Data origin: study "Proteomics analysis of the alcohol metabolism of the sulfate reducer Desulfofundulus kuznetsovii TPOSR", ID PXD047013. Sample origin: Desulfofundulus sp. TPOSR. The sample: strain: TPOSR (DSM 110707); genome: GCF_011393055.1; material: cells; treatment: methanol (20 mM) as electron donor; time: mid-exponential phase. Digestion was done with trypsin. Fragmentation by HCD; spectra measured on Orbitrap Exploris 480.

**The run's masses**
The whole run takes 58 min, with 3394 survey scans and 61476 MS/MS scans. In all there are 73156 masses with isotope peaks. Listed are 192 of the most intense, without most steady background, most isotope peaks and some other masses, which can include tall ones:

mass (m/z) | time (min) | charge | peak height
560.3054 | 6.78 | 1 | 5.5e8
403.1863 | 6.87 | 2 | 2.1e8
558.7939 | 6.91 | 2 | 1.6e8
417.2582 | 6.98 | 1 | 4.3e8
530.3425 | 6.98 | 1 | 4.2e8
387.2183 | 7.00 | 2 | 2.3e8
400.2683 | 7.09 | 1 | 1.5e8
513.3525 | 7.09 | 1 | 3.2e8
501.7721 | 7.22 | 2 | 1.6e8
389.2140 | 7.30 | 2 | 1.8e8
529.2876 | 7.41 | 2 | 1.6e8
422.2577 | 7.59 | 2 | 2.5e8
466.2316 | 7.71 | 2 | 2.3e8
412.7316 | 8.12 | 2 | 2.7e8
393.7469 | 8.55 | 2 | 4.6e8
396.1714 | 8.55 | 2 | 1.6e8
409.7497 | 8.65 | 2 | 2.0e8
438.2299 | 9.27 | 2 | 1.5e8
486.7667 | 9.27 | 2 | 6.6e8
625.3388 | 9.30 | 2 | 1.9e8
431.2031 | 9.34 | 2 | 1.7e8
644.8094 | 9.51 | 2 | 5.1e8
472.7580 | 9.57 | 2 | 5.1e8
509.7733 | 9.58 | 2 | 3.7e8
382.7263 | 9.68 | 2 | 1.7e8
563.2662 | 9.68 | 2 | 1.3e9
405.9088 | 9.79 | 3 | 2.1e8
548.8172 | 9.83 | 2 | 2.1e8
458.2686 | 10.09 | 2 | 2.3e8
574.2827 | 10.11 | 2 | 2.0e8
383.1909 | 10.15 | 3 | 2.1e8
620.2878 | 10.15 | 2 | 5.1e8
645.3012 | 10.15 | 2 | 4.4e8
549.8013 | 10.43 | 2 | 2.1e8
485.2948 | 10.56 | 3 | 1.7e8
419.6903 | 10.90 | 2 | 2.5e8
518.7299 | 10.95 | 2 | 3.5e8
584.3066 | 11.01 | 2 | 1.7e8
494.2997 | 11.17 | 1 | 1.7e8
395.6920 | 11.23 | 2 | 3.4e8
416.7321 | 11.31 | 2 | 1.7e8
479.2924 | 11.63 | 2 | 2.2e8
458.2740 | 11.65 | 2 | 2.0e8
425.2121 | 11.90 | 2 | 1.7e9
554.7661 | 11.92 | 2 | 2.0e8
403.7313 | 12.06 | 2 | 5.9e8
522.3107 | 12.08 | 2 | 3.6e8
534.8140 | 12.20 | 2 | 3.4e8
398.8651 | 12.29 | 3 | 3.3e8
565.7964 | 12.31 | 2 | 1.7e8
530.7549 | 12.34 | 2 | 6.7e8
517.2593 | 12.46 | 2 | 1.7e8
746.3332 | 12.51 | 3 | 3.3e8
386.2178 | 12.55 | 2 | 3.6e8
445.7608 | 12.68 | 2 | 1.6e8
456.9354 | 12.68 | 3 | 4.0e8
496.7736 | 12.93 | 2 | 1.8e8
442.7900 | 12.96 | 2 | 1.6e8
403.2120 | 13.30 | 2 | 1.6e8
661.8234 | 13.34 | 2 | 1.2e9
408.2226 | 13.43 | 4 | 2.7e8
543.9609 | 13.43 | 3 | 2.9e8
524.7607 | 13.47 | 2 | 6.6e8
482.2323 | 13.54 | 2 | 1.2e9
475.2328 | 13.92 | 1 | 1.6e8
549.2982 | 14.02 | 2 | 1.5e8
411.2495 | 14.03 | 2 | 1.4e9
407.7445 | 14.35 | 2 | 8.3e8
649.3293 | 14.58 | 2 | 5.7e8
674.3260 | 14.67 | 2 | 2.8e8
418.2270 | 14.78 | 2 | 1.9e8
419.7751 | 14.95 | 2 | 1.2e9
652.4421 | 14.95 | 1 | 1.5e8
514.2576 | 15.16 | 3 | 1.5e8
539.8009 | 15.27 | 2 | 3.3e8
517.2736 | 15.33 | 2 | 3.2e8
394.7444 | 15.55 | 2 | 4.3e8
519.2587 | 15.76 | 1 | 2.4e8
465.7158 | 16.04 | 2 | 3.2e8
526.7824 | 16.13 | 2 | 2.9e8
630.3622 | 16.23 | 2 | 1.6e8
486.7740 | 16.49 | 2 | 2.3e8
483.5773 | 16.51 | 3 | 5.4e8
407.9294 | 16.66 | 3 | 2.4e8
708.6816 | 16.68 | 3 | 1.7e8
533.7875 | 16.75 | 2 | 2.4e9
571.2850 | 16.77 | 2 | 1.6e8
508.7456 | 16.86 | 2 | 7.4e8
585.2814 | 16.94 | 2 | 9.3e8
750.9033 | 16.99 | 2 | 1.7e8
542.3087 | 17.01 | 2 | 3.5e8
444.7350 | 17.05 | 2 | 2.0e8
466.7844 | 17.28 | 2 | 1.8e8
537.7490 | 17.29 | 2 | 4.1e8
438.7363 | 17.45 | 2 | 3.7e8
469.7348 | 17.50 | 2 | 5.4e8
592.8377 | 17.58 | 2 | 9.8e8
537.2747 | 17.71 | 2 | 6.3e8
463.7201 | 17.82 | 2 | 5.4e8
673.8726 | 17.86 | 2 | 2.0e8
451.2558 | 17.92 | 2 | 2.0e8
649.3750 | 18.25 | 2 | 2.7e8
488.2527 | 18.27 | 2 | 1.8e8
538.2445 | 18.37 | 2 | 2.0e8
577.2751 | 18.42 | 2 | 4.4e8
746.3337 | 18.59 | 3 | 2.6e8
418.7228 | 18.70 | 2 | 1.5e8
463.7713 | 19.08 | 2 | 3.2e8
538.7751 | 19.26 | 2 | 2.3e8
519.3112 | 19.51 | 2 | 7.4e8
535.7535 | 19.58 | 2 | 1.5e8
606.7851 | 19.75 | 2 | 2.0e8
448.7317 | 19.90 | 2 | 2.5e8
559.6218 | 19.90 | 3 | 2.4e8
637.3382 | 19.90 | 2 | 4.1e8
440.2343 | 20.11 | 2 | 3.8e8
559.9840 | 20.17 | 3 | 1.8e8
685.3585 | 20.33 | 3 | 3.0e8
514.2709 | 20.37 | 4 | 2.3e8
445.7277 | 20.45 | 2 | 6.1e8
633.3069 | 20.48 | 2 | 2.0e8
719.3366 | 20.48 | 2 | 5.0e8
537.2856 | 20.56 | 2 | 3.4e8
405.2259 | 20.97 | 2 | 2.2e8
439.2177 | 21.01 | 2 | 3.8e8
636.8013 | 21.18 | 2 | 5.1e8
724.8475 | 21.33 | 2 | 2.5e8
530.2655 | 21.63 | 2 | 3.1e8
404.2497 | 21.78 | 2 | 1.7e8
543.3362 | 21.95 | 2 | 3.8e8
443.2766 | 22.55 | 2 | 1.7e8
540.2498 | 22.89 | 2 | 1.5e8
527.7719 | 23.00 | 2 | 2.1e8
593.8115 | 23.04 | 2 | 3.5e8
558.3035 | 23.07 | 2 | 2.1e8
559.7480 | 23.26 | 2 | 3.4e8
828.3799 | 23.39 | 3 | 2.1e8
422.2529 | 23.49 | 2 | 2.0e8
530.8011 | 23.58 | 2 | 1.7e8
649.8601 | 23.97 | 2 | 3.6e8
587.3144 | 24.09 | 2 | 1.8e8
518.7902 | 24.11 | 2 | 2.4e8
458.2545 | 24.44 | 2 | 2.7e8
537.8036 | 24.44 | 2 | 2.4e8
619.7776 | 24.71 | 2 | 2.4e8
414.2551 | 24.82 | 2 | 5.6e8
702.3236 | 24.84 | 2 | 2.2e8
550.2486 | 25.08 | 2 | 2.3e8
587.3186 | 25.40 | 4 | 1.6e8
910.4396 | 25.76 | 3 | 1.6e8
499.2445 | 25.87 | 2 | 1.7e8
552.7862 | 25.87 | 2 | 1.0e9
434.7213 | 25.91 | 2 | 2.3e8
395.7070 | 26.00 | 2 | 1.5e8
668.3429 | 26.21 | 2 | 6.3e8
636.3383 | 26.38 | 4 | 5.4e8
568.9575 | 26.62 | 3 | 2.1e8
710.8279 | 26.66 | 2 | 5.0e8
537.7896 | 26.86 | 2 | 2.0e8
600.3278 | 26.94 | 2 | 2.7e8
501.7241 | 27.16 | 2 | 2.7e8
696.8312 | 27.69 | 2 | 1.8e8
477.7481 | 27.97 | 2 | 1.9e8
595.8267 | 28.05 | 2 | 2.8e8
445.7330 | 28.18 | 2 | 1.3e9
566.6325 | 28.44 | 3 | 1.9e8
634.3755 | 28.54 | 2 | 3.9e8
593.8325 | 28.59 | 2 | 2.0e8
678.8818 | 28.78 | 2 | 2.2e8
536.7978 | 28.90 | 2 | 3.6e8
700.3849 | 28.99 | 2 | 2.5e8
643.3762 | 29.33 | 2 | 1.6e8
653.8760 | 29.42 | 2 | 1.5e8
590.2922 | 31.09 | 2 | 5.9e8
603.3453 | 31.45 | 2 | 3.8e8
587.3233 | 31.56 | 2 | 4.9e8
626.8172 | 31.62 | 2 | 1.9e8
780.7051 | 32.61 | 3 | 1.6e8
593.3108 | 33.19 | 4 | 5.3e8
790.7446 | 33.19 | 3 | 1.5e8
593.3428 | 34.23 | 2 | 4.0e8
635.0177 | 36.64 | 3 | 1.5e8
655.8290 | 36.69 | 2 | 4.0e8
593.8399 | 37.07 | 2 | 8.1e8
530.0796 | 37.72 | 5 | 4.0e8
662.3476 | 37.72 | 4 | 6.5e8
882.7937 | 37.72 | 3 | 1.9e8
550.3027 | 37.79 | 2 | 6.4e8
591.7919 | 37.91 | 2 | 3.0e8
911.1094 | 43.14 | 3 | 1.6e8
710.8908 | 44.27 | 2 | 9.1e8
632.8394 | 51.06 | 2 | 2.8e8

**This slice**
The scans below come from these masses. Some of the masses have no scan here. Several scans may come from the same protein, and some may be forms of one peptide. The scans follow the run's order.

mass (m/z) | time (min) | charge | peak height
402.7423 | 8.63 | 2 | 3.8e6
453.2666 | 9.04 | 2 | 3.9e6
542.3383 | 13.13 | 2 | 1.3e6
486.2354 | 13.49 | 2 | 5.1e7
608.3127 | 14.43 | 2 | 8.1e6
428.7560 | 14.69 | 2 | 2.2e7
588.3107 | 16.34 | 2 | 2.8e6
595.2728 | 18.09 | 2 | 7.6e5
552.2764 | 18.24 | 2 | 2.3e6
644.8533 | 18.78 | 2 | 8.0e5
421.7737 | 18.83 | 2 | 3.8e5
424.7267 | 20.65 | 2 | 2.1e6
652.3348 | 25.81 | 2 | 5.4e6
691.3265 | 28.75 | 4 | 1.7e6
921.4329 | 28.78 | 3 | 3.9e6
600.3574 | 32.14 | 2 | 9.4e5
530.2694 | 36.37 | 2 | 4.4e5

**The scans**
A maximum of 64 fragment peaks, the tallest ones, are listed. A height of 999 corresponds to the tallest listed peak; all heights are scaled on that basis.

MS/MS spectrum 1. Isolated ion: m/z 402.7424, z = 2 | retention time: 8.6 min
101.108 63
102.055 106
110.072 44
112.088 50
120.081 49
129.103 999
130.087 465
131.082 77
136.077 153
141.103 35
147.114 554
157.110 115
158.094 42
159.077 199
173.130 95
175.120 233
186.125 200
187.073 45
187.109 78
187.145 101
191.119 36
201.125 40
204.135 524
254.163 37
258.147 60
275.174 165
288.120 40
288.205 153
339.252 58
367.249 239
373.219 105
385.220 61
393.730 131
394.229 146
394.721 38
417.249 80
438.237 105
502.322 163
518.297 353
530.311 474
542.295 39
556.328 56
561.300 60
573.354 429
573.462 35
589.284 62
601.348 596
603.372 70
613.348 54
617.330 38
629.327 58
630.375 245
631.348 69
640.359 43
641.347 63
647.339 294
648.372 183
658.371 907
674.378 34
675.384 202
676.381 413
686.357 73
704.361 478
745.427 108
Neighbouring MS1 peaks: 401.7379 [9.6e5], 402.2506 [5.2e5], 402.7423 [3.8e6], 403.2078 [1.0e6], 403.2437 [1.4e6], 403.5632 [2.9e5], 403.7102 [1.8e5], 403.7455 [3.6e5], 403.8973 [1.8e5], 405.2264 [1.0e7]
Top candidate: RPIYAGK
Confidence: very strong
Source protein: Electron transfer flavoprotein subunit alpha/FixB family protein (GFC01_15165, A0A6N7IWP0, Desulfofundulus thermobenzoicus)
Fragment ions:
m/z 101.108: imm. K
m/z 112.088: imm. R-17
m/z 129.103: y1-18
m/z 130.087: y1-17
m/z 136.077: imm. Y
m/z 147.114: y1
m/z 186.125: y2-18
m/z 187.109: y2-17
m/z 204.135: y2
m/z 254.163: b2
m/z 258.147: y3-17
m/z 275.174: y3
m/z 339.252: a3
m/z 367.249: b3
m/z 394.229: parent-17^2
m/z 438.237: y4
m/z 530.311: b4
m/z 573.354: a5
m/z 601.348: b5
m/z 630.375: a6
m/z 631.348: y6-17
m/z 640.359: b6-18
m/z 641.347: b6-17
m/z 648.372: y6
m/z 658.371: b6

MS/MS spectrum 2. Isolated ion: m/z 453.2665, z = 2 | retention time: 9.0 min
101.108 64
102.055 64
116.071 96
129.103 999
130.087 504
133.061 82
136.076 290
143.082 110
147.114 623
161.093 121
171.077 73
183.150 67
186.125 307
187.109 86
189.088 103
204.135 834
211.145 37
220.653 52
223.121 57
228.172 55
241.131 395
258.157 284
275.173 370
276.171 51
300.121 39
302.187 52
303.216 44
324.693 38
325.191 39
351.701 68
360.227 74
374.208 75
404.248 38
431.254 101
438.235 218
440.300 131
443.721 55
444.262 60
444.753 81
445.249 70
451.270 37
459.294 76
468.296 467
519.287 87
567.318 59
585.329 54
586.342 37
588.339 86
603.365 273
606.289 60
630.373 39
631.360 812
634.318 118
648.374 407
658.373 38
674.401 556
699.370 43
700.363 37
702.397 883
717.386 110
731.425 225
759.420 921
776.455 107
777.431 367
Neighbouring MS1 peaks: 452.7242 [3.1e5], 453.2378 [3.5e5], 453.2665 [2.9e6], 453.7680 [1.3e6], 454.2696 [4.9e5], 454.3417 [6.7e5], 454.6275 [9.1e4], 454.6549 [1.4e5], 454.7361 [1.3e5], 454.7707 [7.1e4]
Relative to scan 1, the neutral mass is about 101.05 Da heavier. Shared peaks include scan 1's y1, y2, y3, y4 and y6. Shifted by that mass: that scan's b3 to 468.296 (b4 here), b4 to 631.360 (b5 here), b5 to 702.397 (b6 here), b6 to 759.420 (b7 here).
Top candidate: TRPIYAGK
Confidence: very strong
Source protein: Electron transfer flavoprotein subunit alpha/FixB family protein (GFC01_15165, A0A6N7IWP0, Desulfofundulus thermobenzoicus)
Fragment ions:
m/z 101.108: imm. K
m/z 129.103: y1-18
m/z 130.087: y1-17
m/z 136.076: imm. Y
m/z 147.114: y1
m/z 183.150: int PI-28
m/z 186.125: y2-18
m/z 187.109: y2-17
m/z 204.135: y2
m/z 211.145: int PI
m/z 241.131: b2-17
m/z 258.157: b2
m/z 275.173: y3
m/z 324.693: y6^2
m/z 351.701: b6^2
m/z 374.208: int PIY
m/z 438.235: y4
m/z 440.300: a4
m/z 444.262: parent-18^2
m/z 444.753: parent-17^2
m/z 445.249: int PIYA
m/z 451.270: b4-17
m/z 468.296: b4
m/z 603.365: a5
m/z 631.360: b5
m/z 648.374: y6
m/z 674.401: a6
m/z 702.397: b6
m/z 731.425: a7
m/z 759.420: b7

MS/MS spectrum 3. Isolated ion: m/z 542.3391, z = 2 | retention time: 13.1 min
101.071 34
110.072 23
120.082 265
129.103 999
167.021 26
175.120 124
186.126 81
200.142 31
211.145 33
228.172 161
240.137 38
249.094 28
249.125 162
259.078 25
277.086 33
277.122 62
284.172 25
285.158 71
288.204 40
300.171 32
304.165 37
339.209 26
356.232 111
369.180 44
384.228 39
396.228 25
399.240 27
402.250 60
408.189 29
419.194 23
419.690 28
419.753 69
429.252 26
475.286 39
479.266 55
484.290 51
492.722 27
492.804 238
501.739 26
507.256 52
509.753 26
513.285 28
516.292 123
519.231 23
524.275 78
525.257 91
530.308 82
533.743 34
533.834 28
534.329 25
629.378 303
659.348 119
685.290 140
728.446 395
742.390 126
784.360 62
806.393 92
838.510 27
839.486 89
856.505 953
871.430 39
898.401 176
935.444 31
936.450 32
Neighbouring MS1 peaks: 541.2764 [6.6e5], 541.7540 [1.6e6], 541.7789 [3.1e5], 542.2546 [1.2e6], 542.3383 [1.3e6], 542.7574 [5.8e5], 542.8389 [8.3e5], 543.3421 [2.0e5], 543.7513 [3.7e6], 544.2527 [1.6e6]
Top candidate: VKQVLNNLR
Confidence: very strong
Source protein: methylmalonyl-CoA mutase (SAMN02745219_00420, A0A1M6BJS7, Desulfofundulus thermosubterraneus)
Fragment ions:
m/z 101.071: imm. Q
m/z 175.120: y1
m/z 211.145: b2-17
m/z 228.172: b2
m/z 288.204: y2
m/z 339.209: b3-17
m/z 356.232: b3
m/z 402.250: y3
m/z 484.290: y8-17^2
m/z 492.804: y8^2
m/z 516.292: y4
m/z 629.378: y5
m/z 728.446: y6
m/z 839.486: y7-17
m/z 856.505: y7

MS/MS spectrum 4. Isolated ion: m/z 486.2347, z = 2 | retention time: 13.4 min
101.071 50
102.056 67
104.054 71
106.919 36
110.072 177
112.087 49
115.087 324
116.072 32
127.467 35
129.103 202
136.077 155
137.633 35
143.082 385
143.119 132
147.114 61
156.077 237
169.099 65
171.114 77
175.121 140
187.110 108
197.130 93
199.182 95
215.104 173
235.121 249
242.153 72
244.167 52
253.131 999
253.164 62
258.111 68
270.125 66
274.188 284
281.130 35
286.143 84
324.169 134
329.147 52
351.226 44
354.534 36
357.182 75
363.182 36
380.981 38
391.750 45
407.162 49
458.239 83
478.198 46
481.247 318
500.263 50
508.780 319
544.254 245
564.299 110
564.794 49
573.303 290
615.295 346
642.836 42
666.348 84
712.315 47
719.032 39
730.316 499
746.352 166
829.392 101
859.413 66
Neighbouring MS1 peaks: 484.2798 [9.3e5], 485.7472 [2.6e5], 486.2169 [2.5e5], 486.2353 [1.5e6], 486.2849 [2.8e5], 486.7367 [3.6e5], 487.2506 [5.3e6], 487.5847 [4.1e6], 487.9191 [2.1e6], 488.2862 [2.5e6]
Top candidate: AAVDAGYAPH
Confidence: very strong
Source protein: Electron transfer flavoprotein subunit alpha/FixB family protein (GFC01_15165, A0A6N7IWP0, Desulfofundulus thermobenzoicus)
Fragment ions:
m/z 110.072: imm. H
m/z 115.087: a2
m/z 136.077: imm. Y
m/z 143.082: b2
m/z 143.119: int AV-28
m/z 156.077: y1
m/z 169.099: int AP
m/z 171.114: int AV
m/z 187.110: int VD-28
m/z 215.104: int VD
m/z 235.121: y2-18
m/z 242.153: b3
m/z 253.131: y2
m/z 286.143: int AVD
m/z 324.169: y3
m/z 357.182: b4
m/z 407.162: int DAGY
m/z 544.254: y5
m/z 615.295: y6
m/z 712.315: y7-18
m/z 730.316: y7
m/z 829.392: y8

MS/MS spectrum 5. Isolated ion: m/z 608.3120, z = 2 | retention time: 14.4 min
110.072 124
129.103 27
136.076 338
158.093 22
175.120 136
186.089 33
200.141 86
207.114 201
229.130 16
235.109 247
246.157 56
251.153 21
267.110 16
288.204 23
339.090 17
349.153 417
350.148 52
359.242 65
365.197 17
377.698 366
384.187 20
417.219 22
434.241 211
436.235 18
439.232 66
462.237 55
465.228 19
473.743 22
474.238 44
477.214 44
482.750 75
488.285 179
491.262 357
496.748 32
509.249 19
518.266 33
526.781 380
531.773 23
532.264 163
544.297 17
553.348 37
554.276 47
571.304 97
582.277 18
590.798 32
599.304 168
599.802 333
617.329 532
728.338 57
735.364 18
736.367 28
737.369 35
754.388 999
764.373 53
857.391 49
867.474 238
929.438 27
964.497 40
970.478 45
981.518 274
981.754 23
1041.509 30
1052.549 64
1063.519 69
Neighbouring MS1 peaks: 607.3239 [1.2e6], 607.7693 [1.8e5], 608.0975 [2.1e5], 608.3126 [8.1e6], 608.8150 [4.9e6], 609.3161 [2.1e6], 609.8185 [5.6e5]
Top candidate: YANLHEEIAR
Confidence: very strong
Source protein: 3-methyl-2-oxobutanoate hydroxymethyltransferase (panB, A0A1M6DZG1, Desulfofundulus thermosubterraneus)
Fragment ions:
m/z 110.072: imm. H
m/z 136.076: imm. Y
m/z 158.093: y1-17
m/z 175.120: y1
m/z 186.089: int AN
m/z 207.114: a2
m/z 229.130: y2-17
m/z 235.109: b2
m/z 246.157: y2
m/z 251.153: int LH
m/z 267.110: int HE
m/z 349.153: b3
m/z 359.242: y3
m/z 365.197: int NLH
m/z 377.698: y6^2
m/z 434.241: y7^2
m/z 436.235: int ANLH
m/z 462.237: b4
m/z 482.750: y8-17^2
m/z 488.285: y4
m/z 491.262: y8^2
m/z 518.266: y9-17^2
m/z 526.781: y9^2
m/z 599.802: parent-17^2
m/z 617.329: y5
m/z 728.338: b6
m/z 737.369: y6-17
m/z 754.388: y6
m/z 857.391: b7
m/z 867.474: y7
m/z 964.497: y8-17
m/z 981.518: y8
m/z 1041.509: b9
m/z 1052.549: y9

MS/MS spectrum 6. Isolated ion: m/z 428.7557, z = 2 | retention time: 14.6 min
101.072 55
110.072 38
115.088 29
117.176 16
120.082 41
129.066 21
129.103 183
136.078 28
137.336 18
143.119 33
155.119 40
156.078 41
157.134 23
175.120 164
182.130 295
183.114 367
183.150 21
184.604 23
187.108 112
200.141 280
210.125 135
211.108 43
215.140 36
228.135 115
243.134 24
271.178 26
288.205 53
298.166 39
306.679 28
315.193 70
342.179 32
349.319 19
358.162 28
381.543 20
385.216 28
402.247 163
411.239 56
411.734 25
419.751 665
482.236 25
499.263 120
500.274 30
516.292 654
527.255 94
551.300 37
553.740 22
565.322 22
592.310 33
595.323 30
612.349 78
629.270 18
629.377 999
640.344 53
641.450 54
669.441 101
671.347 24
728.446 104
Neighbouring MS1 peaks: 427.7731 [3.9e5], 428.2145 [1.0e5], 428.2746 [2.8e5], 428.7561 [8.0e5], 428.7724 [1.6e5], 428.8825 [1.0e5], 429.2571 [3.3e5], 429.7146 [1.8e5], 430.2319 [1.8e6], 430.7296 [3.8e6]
Compared with scan 3, the neutral mass is about 227.17 Da lighter. The peaks in common include that scan's y1, y2, y3, y4, y5 and y6.
Top candidate: QVLNNLR
Confidence: very strong
Source protein: methylmalonyl-CoA mutase (SAMN02745219_00420, A0A1M6BJS7, Desulfofundulus thermosubterraneus)
Fragment ions:
m/z 101.072: a1
m/z 175.120: y1
m/z 200.141: a2
m/z 210.125: b2-18
m/z 211.108: b2-17
m/z 228.135: b2
m/z 271.178: y2-17
m/z 288.205: y2
m/z 306.679: y5-17^2
m/z 315.193: y5^2
m/z 342.179: int LNN
m/z 385.216: y3-17
m/z 402.247: y3
m/z 419.751: parent-18^2
m/z 499.263: y4-17
m/z 516.292: y4
m/z 551.300: b5-18
m/z 612.349: y5-17
m/z 629.377: y5
m/z 728.446: y6

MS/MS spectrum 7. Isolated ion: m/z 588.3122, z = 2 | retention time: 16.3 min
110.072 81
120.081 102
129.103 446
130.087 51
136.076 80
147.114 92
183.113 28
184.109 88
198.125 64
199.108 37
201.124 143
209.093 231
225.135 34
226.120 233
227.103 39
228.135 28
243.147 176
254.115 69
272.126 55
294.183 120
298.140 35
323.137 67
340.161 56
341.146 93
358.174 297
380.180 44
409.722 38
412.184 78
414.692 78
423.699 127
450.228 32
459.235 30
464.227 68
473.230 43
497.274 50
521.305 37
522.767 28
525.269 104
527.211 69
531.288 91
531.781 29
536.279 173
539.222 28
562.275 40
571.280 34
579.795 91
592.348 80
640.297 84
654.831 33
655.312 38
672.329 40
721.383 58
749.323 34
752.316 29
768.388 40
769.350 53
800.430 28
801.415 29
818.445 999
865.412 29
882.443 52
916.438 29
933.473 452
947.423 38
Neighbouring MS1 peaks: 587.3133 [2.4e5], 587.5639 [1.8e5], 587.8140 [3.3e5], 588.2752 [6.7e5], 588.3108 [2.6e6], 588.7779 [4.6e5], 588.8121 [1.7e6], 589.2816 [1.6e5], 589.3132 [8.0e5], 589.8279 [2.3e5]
Top candidate: NKDPEANIFK
Confidence: very strong
Source protein: Electron transfer flavoprotein subunit alpha/FixB family protein (GFC01_15165, A0A6N7IWP0, Desulfofundulus thermobenzoicus)
Fragment ions:
m/z 120.081: imm. F
m/z 129.103: y1-18
m/z 130.087: y1-17
m/z 147.114: y1
m/z 199.108: int PE-28
m/z 209.093: int PE-18
m/z 225.135: b2-18
m/z 226.120: b2-17
m/z 227.103: int PE
m/z 228.135: int NI
m/z 243.147: b2
m/z 294.183: y2
m/z 298.140: int PEA
m/z 340.161: b3-18
m/z 341.146: b3-17
m/z 358.174: b3
m/z 409.722: y7^2
m/z 412.184: int PEAN
m/z 521.305: y4
m/z 525.269: int PEANI
m/z 531.288: y9^2
m/z 579.795: parent-17^2
m/z 592.348: y5
m/z 655.312: b6
m/z 769.350: b7
m/z 800.430: y7-18
m/z 801.415: y7-17
m/z 818.445: y7
m/z 865.412: b8-17
m/z 882.443: b8
m/z 916.438: y8-17
m/z 933.473: y8

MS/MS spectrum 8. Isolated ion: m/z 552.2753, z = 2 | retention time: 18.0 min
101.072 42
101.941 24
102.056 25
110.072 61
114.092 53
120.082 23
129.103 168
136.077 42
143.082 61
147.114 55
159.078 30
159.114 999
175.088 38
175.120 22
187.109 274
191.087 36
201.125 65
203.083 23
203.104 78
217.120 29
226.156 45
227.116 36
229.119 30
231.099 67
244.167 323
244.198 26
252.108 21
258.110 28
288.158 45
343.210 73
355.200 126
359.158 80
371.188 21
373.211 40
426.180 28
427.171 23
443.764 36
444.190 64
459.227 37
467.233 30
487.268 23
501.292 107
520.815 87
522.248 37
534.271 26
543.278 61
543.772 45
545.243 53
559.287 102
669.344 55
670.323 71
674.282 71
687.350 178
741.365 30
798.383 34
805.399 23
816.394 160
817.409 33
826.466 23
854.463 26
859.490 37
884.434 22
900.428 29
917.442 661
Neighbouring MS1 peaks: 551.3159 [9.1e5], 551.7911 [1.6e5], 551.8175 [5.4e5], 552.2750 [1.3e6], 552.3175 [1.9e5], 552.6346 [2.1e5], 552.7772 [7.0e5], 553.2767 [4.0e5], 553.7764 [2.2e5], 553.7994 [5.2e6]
Top candidate: SVTEQWEPK
Confidence: very strong
Source protein: Methyl-viologen-reducing hydrogenase, delta subunit (SAMN02745219_00918, A0A1M6DI77, Desulfofundulus thermosubterraneus)
Fragment ions:
m/z 101.072: imm. Q
m/z 102.056: imm. E
m/z 129.103: y1-18
m/z 147.114: y1
m/z 159.114: a2
m/z 187.109: b2
m/z 201.125: int VT
m/z 203.104: int TE-28
m/z 226.156: y2-18
m/z 231.099: int TE
m/z 244.167: y2
m/z 258.110: int EQ
m/z 288.158: b3
m/z 355.200: y3-18
m/z 359.158: int TEQ
m/z 373.211: y3
m/z 426.180: int EQW-18
m/z 444.190: int EQW
m/z 459.227: y7^2
m/z 545.243: int TEQW
m/z 559.287: y4
m/z 669.344: y5-18
m/z 670.323: y5-17
m/z 687.350: y5
m/z 798.383: y6-18
m/z 816.394: y6
m/z 917.442: y7

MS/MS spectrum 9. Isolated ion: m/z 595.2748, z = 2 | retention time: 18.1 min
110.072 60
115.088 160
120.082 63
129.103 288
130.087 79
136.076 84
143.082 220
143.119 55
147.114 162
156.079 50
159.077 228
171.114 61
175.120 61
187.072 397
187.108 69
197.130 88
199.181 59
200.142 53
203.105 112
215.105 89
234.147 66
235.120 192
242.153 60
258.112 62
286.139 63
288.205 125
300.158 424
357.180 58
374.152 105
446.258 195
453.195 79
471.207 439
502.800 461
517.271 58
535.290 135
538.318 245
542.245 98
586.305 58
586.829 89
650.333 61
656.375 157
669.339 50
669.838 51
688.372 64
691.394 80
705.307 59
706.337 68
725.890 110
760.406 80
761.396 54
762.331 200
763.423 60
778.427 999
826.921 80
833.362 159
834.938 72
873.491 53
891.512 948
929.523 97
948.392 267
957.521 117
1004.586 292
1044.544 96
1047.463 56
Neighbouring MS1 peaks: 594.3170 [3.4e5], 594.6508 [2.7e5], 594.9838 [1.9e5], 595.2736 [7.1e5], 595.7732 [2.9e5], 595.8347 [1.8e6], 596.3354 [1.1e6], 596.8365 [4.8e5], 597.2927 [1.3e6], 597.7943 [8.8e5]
Relative to scan 4, this peptide measures about 218.08 Da heavier. Shared peaks include that scan's b2, b3 and b4. Moved by the same mass: scan 4's y1 to 374.152 (y3 here), y2 to 471.207 (y4 here), y3 to 542.245 (y5 here), y5 to 762.331 (y7 here), y6 to 833.362 (y8 here).
Top candidate: AAVDAGYAPHSM
Confidence: very strong
Source protein: Electron transfer flavoprotein subunit alpha/FixB family protein (GFC01_15165, A0A6N7IWP0, Desulfofundulus thermobenzoicus)
Fragment ions:
m/z 110.072: imm. H
m/z 115.088: a2
m/z 136.076: imm. Y
m/z 143.082: b2
m/z 242.153: b3
m/z 357.180: b4
m/z 374.152: y3
m/z 453.195: y4-18
m/z 471.207: y4
m/z 542.245: y5
m/z 705.307: y6
m/z 762.331: y7
m/z 833.362: y8
m/z 948.392: y9
m/z 1047.463: y10

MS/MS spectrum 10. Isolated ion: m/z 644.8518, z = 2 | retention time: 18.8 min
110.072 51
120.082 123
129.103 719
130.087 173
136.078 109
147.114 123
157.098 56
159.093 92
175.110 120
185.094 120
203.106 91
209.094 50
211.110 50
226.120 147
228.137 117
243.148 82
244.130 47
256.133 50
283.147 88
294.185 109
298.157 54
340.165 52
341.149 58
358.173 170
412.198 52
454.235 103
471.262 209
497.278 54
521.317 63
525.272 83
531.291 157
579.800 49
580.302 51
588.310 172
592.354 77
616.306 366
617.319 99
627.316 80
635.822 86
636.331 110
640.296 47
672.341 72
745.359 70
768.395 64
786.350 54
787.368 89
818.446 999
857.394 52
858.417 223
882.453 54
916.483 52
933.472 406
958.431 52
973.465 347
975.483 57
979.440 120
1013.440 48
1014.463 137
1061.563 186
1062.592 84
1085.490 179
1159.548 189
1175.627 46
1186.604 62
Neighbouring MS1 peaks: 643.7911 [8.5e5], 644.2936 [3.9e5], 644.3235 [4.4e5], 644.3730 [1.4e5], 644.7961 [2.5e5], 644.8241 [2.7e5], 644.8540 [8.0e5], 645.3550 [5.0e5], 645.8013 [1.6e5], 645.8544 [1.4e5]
Relative to scan 7, this peptide measures about 113.08 Da heavier. Shared peaks include scan 7's y1, y2, y4, y5, y7, y8 and y9^2. Shifted by that mass: that scan's b3 to 471.262 (b4 here), b6 to 768.395 (b7 here).
Top candidate: INKDPEANIFK
Confidence: very strong
Source protein: Electron transfer flavoprotein subunit alpha/FixB family protein (GFC01_15165, A0A6N7IWP0, Desulfofundulus thermobenzoicus)
Fragment ions:
m/z 120.082: imm. F
m/z 129.103: y1-18
m/z 130.087: y1-17
m/z 147.114: y1
m/z 211.110: b2-17
m/z 228.137: b2
m/z 294.185: y2
m/z 358.173: int NKD
m/z 454.235: b4-17
m/z 471.262: b4
m/z 521.317: y4
m/z 525.272: int PEANI
m/z 531.291: y9^2
m/z 579.800: y10-17^2
m/z 580.302: y10-17^2 13C
m/z 588.310: y10^2
m/z 592.354: y5
m/z 636.331: parent-17^2
m/z 672.341: int PEANIF
m/z 768.395: b7
m/z 818.446: y7
m/z 882.453: b8
m/z 933.472: y8
m/z 1061.563: y9
m/z 1175.627: y10

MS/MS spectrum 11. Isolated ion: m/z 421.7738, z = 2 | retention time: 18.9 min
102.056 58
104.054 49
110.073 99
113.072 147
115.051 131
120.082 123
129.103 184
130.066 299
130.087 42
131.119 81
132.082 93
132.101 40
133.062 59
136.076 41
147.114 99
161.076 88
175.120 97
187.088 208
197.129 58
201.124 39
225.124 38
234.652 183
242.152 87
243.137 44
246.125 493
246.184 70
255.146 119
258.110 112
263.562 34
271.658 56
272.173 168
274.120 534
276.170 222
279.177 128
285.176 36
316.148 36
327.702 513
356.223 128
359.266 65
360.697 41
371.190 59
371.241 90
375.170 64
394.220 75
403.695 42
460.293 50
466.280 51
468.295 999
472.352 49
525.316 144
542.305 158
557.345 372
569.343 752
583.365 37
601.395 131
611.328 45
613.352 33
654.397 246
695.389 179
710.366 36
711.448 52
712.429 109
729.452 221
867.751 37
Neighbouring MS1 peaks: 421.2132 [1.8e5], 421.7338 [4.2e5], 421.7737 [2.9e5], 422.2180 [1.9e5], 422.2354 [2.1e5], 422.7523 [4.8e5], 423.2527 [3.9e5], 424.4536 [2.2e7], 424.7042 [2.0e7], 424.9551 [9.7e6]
Top candidate: IQEILVK
Confidence: strong
Source protein: Type I-A CRISPR-associated protein Cas4/Csa1 (cas4a, A0A6N7IM04, Desulfofundulus thermobenzoicus)
Fragment ions:
m/z 102.056: imm. E
m/z 129.103: y1-18
m/z 130.087: y1-17
m/z 147.114: y1
m/z 225.124: b2-17
m/z 242.152: b2
m/z 246.184: y2
m/z 356.223: y6-18^2
m/z 359.266: y3
m/z 371.190: b3
m/z 472.352: y4
m/z 601.395: y5
m/z 711.448: y6-18
m/z 712.429: y6-17
m/z 729.452: y6

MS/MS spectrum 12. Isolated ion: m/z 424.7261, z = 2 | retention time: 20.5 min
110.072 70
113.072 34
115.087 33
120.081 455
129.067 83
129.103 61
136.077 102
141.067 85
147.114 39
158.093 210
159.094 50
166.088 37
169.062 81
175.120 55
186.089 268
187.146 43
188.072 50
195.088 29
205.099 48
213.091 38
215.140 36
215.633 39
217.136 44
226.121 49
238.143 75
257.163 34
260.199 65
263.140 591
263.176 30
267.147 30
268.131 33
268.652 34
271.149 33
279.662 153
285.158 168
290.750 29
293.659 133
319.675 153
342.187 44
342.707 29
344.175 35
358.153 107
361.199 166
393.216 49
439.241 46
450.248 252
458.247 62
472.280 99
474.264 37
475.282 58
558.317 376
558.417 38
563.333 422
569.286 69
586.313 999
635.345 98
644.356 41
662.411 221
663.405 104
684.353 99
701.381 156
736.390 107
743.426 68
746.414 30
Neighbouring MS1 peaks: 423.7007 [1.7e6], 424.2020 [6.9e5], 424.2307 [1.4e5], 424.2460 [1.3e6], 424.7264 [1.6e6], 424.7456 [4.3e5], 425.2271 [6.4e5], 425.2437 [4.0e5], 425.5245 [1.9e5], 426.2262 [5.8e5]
Top candidate: FGRPQPF
Confidence: very strong
Source protein: Type I-A CRISPR-associated protein Cas4/Csa1 (cas4a, A0A6N7IM04, Desulfofundulus thermobenzoicus)
Fragment ions:
m/z 120.081: imm. F
m/z 166.088: y1
m/z 205.099: b2
m/z 263.140: y2
m/z 293.659: b5^2
m/z 342.187: b6^2
m/z 344.175: b3-17
m/z 361.199: b3
m/z 439.241: int GRPQ
m/z 458.247: b4
m/z 558.317: a5
m/z 569.286: b5-17
m/z 586.313: b5
m/z 644.356: y5
m/z 684.353: y6-17
m/z 701.381: y6

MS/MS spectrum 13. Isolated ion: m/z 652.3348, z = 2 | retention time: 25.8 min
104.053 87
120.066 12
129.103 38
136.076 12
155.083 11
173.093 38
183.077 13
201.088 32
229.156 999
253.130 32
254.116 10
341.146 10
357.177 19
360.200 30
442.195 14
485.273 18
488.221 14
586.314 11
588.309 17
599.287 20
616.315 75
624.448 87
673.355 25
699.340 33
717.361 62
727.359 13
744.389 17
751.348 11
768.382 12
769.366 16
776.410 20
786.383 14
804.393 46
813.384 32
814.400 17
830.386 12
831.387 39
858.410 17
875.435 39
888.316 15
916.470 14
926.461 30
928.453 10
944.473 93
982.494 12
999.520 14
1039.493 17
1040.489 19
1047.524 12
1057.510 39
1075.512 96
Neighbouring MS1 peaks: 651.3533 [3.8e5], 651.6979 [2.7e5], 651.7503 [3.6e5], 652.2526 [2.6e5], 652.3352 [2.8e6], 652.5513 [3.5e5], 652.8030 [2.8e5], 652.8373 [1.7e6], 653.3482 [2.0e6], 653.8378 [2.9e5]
Top candidate: EAASTKENLMPL
Confidence: moderate
Source protein: methylmalonyl-CoA mutase (SAMN02745219_00420, A0A1M6BJS7, Desulfofundulus thermosubterraneus), if the peptide is right
Fragment ions:
m/z 104.053: imm. M
m/z 173.093: a2
m/z 183.077: b2-18
m/z 201.088: b2
m/z 229.156: y2
m/z 254.116: b3-18
m/z 341.146: b4-18
m/z 357.177: int ENL
m/z 360.200: y3
m/z 442.195: b5-18
m/z 485.273: int KENL
m/z 488.221: int ENLM
m/z 588.309: b6
m/z 699.340: b7-18
m/z 813.384: b8-18
m/z 831.387: b8
m/z 926.461: b9-18
m/z 944.473: b9
m/z 1047.524: a10
m/z 1057.510: b10-18
m/z 1075.512: b10

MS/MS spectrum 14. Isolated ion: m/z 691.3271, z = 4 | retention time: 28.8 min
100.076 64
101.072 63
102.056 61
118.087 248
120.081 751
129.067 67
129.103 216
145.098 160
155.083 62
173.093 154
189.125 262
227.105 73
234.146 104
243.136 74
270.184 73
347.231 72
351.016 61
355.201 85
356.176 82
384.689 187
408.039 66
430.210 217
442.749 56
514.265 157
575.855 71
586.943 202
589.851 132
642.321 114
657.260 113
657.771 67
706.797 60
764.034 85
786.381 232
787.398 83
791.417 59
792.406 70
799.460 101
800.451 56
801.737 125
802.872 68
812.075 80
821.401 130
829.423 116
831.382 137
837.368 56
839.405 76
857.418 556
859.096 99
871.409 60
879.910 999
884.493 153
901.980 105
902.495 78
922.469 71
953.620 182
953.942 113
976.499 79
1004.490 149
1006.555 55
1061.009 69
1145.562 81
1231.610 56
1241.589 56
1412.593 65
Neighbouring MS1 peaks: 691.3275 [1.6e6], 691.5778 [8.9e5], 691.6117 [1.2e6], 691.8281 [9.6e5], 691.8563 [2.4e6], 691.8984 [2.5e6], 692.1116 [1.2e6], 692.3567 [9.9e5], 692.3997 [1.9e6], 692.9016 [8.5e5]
Top candidate: REEVQSGAFPGPEHGFDMSEEVLSK
Confidence: very strong
Source protein: 3-methyl-2-oxobutanoate hydroxymethyltransferase (panB, A0A1M6DZG1, Desulfofundulus thermosubterraneus)
Fragment ions:
m/z 101.072: imm. Q
m/z 102.056: imm. E
m/z 120.081: imm. F
m/z 129.067: int GA
m/z 129.103: y1-18
m/z 155.083: int PG
m/z 227.105: int PE
m/z 234.146: y2
m/z 347.231: y3
m/z 356.176: b6-18^2
m/z 384.689: b7-18^2
m/z 514.265: b4
m/z 586.943: y16^3
m/z 642.321: b5
m/z 786.381: b7
m/z 791.417: y7
m/z 802.872: y14^2
m/z 829.423: a8
m/z 831.382: y15^2
m/z 839.405: b8-18
m/z 857.418: b8
m/z 879.910: y16^2
m/z 922.469: y8
m/z 1004.490: b9
m/z 1241.589: y11

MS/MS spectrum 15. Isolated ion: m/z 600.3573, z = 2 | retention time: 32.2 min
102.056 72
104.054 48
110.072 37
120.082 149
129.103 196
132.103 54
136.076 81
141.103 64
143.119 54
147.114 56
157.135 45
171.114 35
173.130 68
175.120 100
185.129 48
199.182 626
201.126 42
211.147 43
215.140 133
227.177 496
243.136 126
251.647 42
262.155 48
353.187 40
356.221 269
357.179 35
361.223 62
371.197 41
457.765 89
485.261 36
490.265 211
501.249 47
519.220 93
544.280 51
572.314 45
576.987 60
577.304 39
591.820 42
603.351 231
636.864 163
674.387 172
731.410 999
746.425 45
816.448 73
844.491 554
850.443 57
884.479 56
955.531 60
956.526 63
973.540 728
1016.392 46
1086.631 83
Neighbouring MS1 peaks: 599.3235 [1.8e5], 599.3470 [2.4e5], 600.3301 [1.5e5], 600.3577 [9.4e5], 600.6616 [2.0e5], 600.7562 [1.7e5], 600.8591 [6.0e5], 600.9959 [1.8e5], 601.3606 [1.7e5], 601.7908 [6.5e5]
Top candidate: LLELGAIEVSR
Confidence: very strong
Source protein: GNAT family N-acetyltransferase (GFC01_17315, A0A6N7IWJ2, Desulfofundulus thermobenzoicus)
Fragment ions:
m/z 102.056: imm. E
m/z 143.119: int LG-28
m/z 157.135: int AI-28
m/z 171.114: int LG
m/z 175.120: y1
m/z 185.129: int AI
m/z 199.182: a2
m/z 215.140: int LE-28
m/z 227.177: b2
m/z 243.136: int LE
m/z 262.155: y2
m/z 356.221: b3
m/z 361.223: y3
m/z 371.197: int ELGA
m/z 490.265: y4
m/z 603.351: y5
m/z 674.387: y6
m/z 731.410: y7
m/z 844.491: y8
m/z 955.531: y9-18
m/z 956.526: y9-18 13C
m/z 973.540: y9
m/z 1086.631: y10

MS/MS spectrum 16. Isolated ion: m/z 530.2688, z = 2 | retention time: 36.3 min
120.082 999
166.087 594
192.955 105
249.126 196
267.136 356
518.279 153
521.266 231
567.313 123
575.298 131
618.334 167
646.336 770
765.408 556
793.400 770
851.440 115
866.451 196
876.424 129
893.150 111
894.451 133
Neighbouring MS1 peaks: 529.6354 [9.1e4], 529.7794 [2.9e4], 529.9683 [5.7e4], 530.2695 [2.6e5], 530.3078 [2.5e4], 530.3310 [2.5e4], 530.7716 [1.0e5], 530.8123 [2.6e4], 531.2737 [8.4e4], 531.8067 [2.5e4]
Top candidate: VRFDGAFTF
Confidence: very strong
Source protein: tRNA-2-methylthio-N(6)-dimethylallyladenosine synthase (miaB, A0A1M6BN26, Desulfofundulus thermosubterraneus)
Fragment ions:
m/z 120.082: imm. F
m/z 166.087: y1
m/z 249.126: y2-18
m/z 267.136: y2
m/z 518.279: b4
m/z 521.266: parent-18^2
m/z 575.298: b5
m/z 646.336: b6
m/z 765.408: a7
m/z 793.400: b7
m/z 894.451: b8

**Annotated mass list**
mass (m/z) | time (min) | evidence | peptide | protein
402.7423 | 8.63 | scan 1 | RPIYAGK | Electron transfer flavoprotein subunit alpha/FixB family protein (A0A6N7IWP0)
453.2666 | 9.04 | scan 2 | TRPIYAGK | Electron transfer flavoprotein subunit alpha/FixB family protein (A0A6N7IWP0)
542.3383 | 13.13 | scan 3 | VKQVLNNLR | methylmalonyl-CoA mutase (A0A1M6BJS7)
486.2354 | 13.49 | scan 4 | AAVDAGYAPH | Electron transfer flavoprotein subunit alpha/FixB family protein (A0A6N7IWP0)
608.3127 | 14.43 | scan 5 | YANLHEEIAR | panB
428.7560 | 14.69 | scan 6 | QVLNNLR | methylmalonyl-CoA mutase (A0A1M6BJS7)
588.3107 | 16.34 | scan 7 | NKDPEANIFK | Electron transfer flavoprotein subunit alpha/FixB family protein (A0A6N7IWP0)
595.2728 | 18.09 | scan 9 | AAVDAGYAPHSM | Electron transfer flavoprotein subunit alpha/FixB family protein (A0A6N7IWP0)
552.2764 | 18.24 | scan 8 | SVTEQWEPK | Methyl-viologen-reducing hydrogenase, delta subunit (A0A1M6DI77)
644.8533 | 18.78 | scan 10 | INKDPEANIFK | Electron transfer flavoprotein subunit alpha/FixB family protein (A0A6N7IWP0)
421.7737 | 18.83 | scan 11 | IQEILVK | cas4a
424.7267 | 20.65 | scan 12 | FGRPQPF | cas4a
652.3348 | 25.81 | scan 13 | EAASTKENLMPL (uncertain) | methylmalonyl-CoA mutase (A0A1M6BJS7), if the peptide is right
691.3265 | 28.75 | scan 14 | REEVQSGAFPGPEHGFDMSEEVLSK | panB
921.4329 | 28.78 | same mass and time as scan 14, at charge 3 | REEVQSGAFPGPEHGFDMSEEVLSK | panB
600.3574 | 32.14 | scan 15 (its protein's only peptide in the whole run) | LLELGAIEVSR | GNAT family N-acetyltransferase (A0A6N7IWJ2) (rests on one peptide)
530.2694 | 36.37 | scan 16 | VRFDGAFTF | miaB

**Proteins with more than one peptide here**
- Scans 1, 2, 4, 7, 9 and 10: 6 peptides of Electron transfer flavoprotein subunit alpha/FixB family protein (GFC01_15165, A0A6N7IWP0, Desulfofundulus thermobenzoicus). These scans cover residues 134-141, 241-252 and 290-300 of its 331 residues.
- Scans 3 and 6: 2 peptides of methylmalonyl-CoA mutase (SAMN02745219_00420, A0A1M6BJS7, Desulfofundulus thermosubterraneus). These scans cover residues 505-513 of its 556 residues. Scan 13 may belong here too.
- Scans 5 and 14: 2 peptides of 3-methyl-2-oxobutanoate hydroxymethyltransferase (panB, A0A1M6DZG1, Desulfofundulus thermosubterraneus). These scans cover residues 237-246 and 252-276 of its 278 residues.
- Scans 11 and 12: 2 peptides of Type I-A CRISPR-associated protein Cas4/Csa1 (cas4a, A0A6N7IM04, Desulfofundulus thermobenzoicus). These scans cover residues 161-167 and 217-223 of its 309 residues.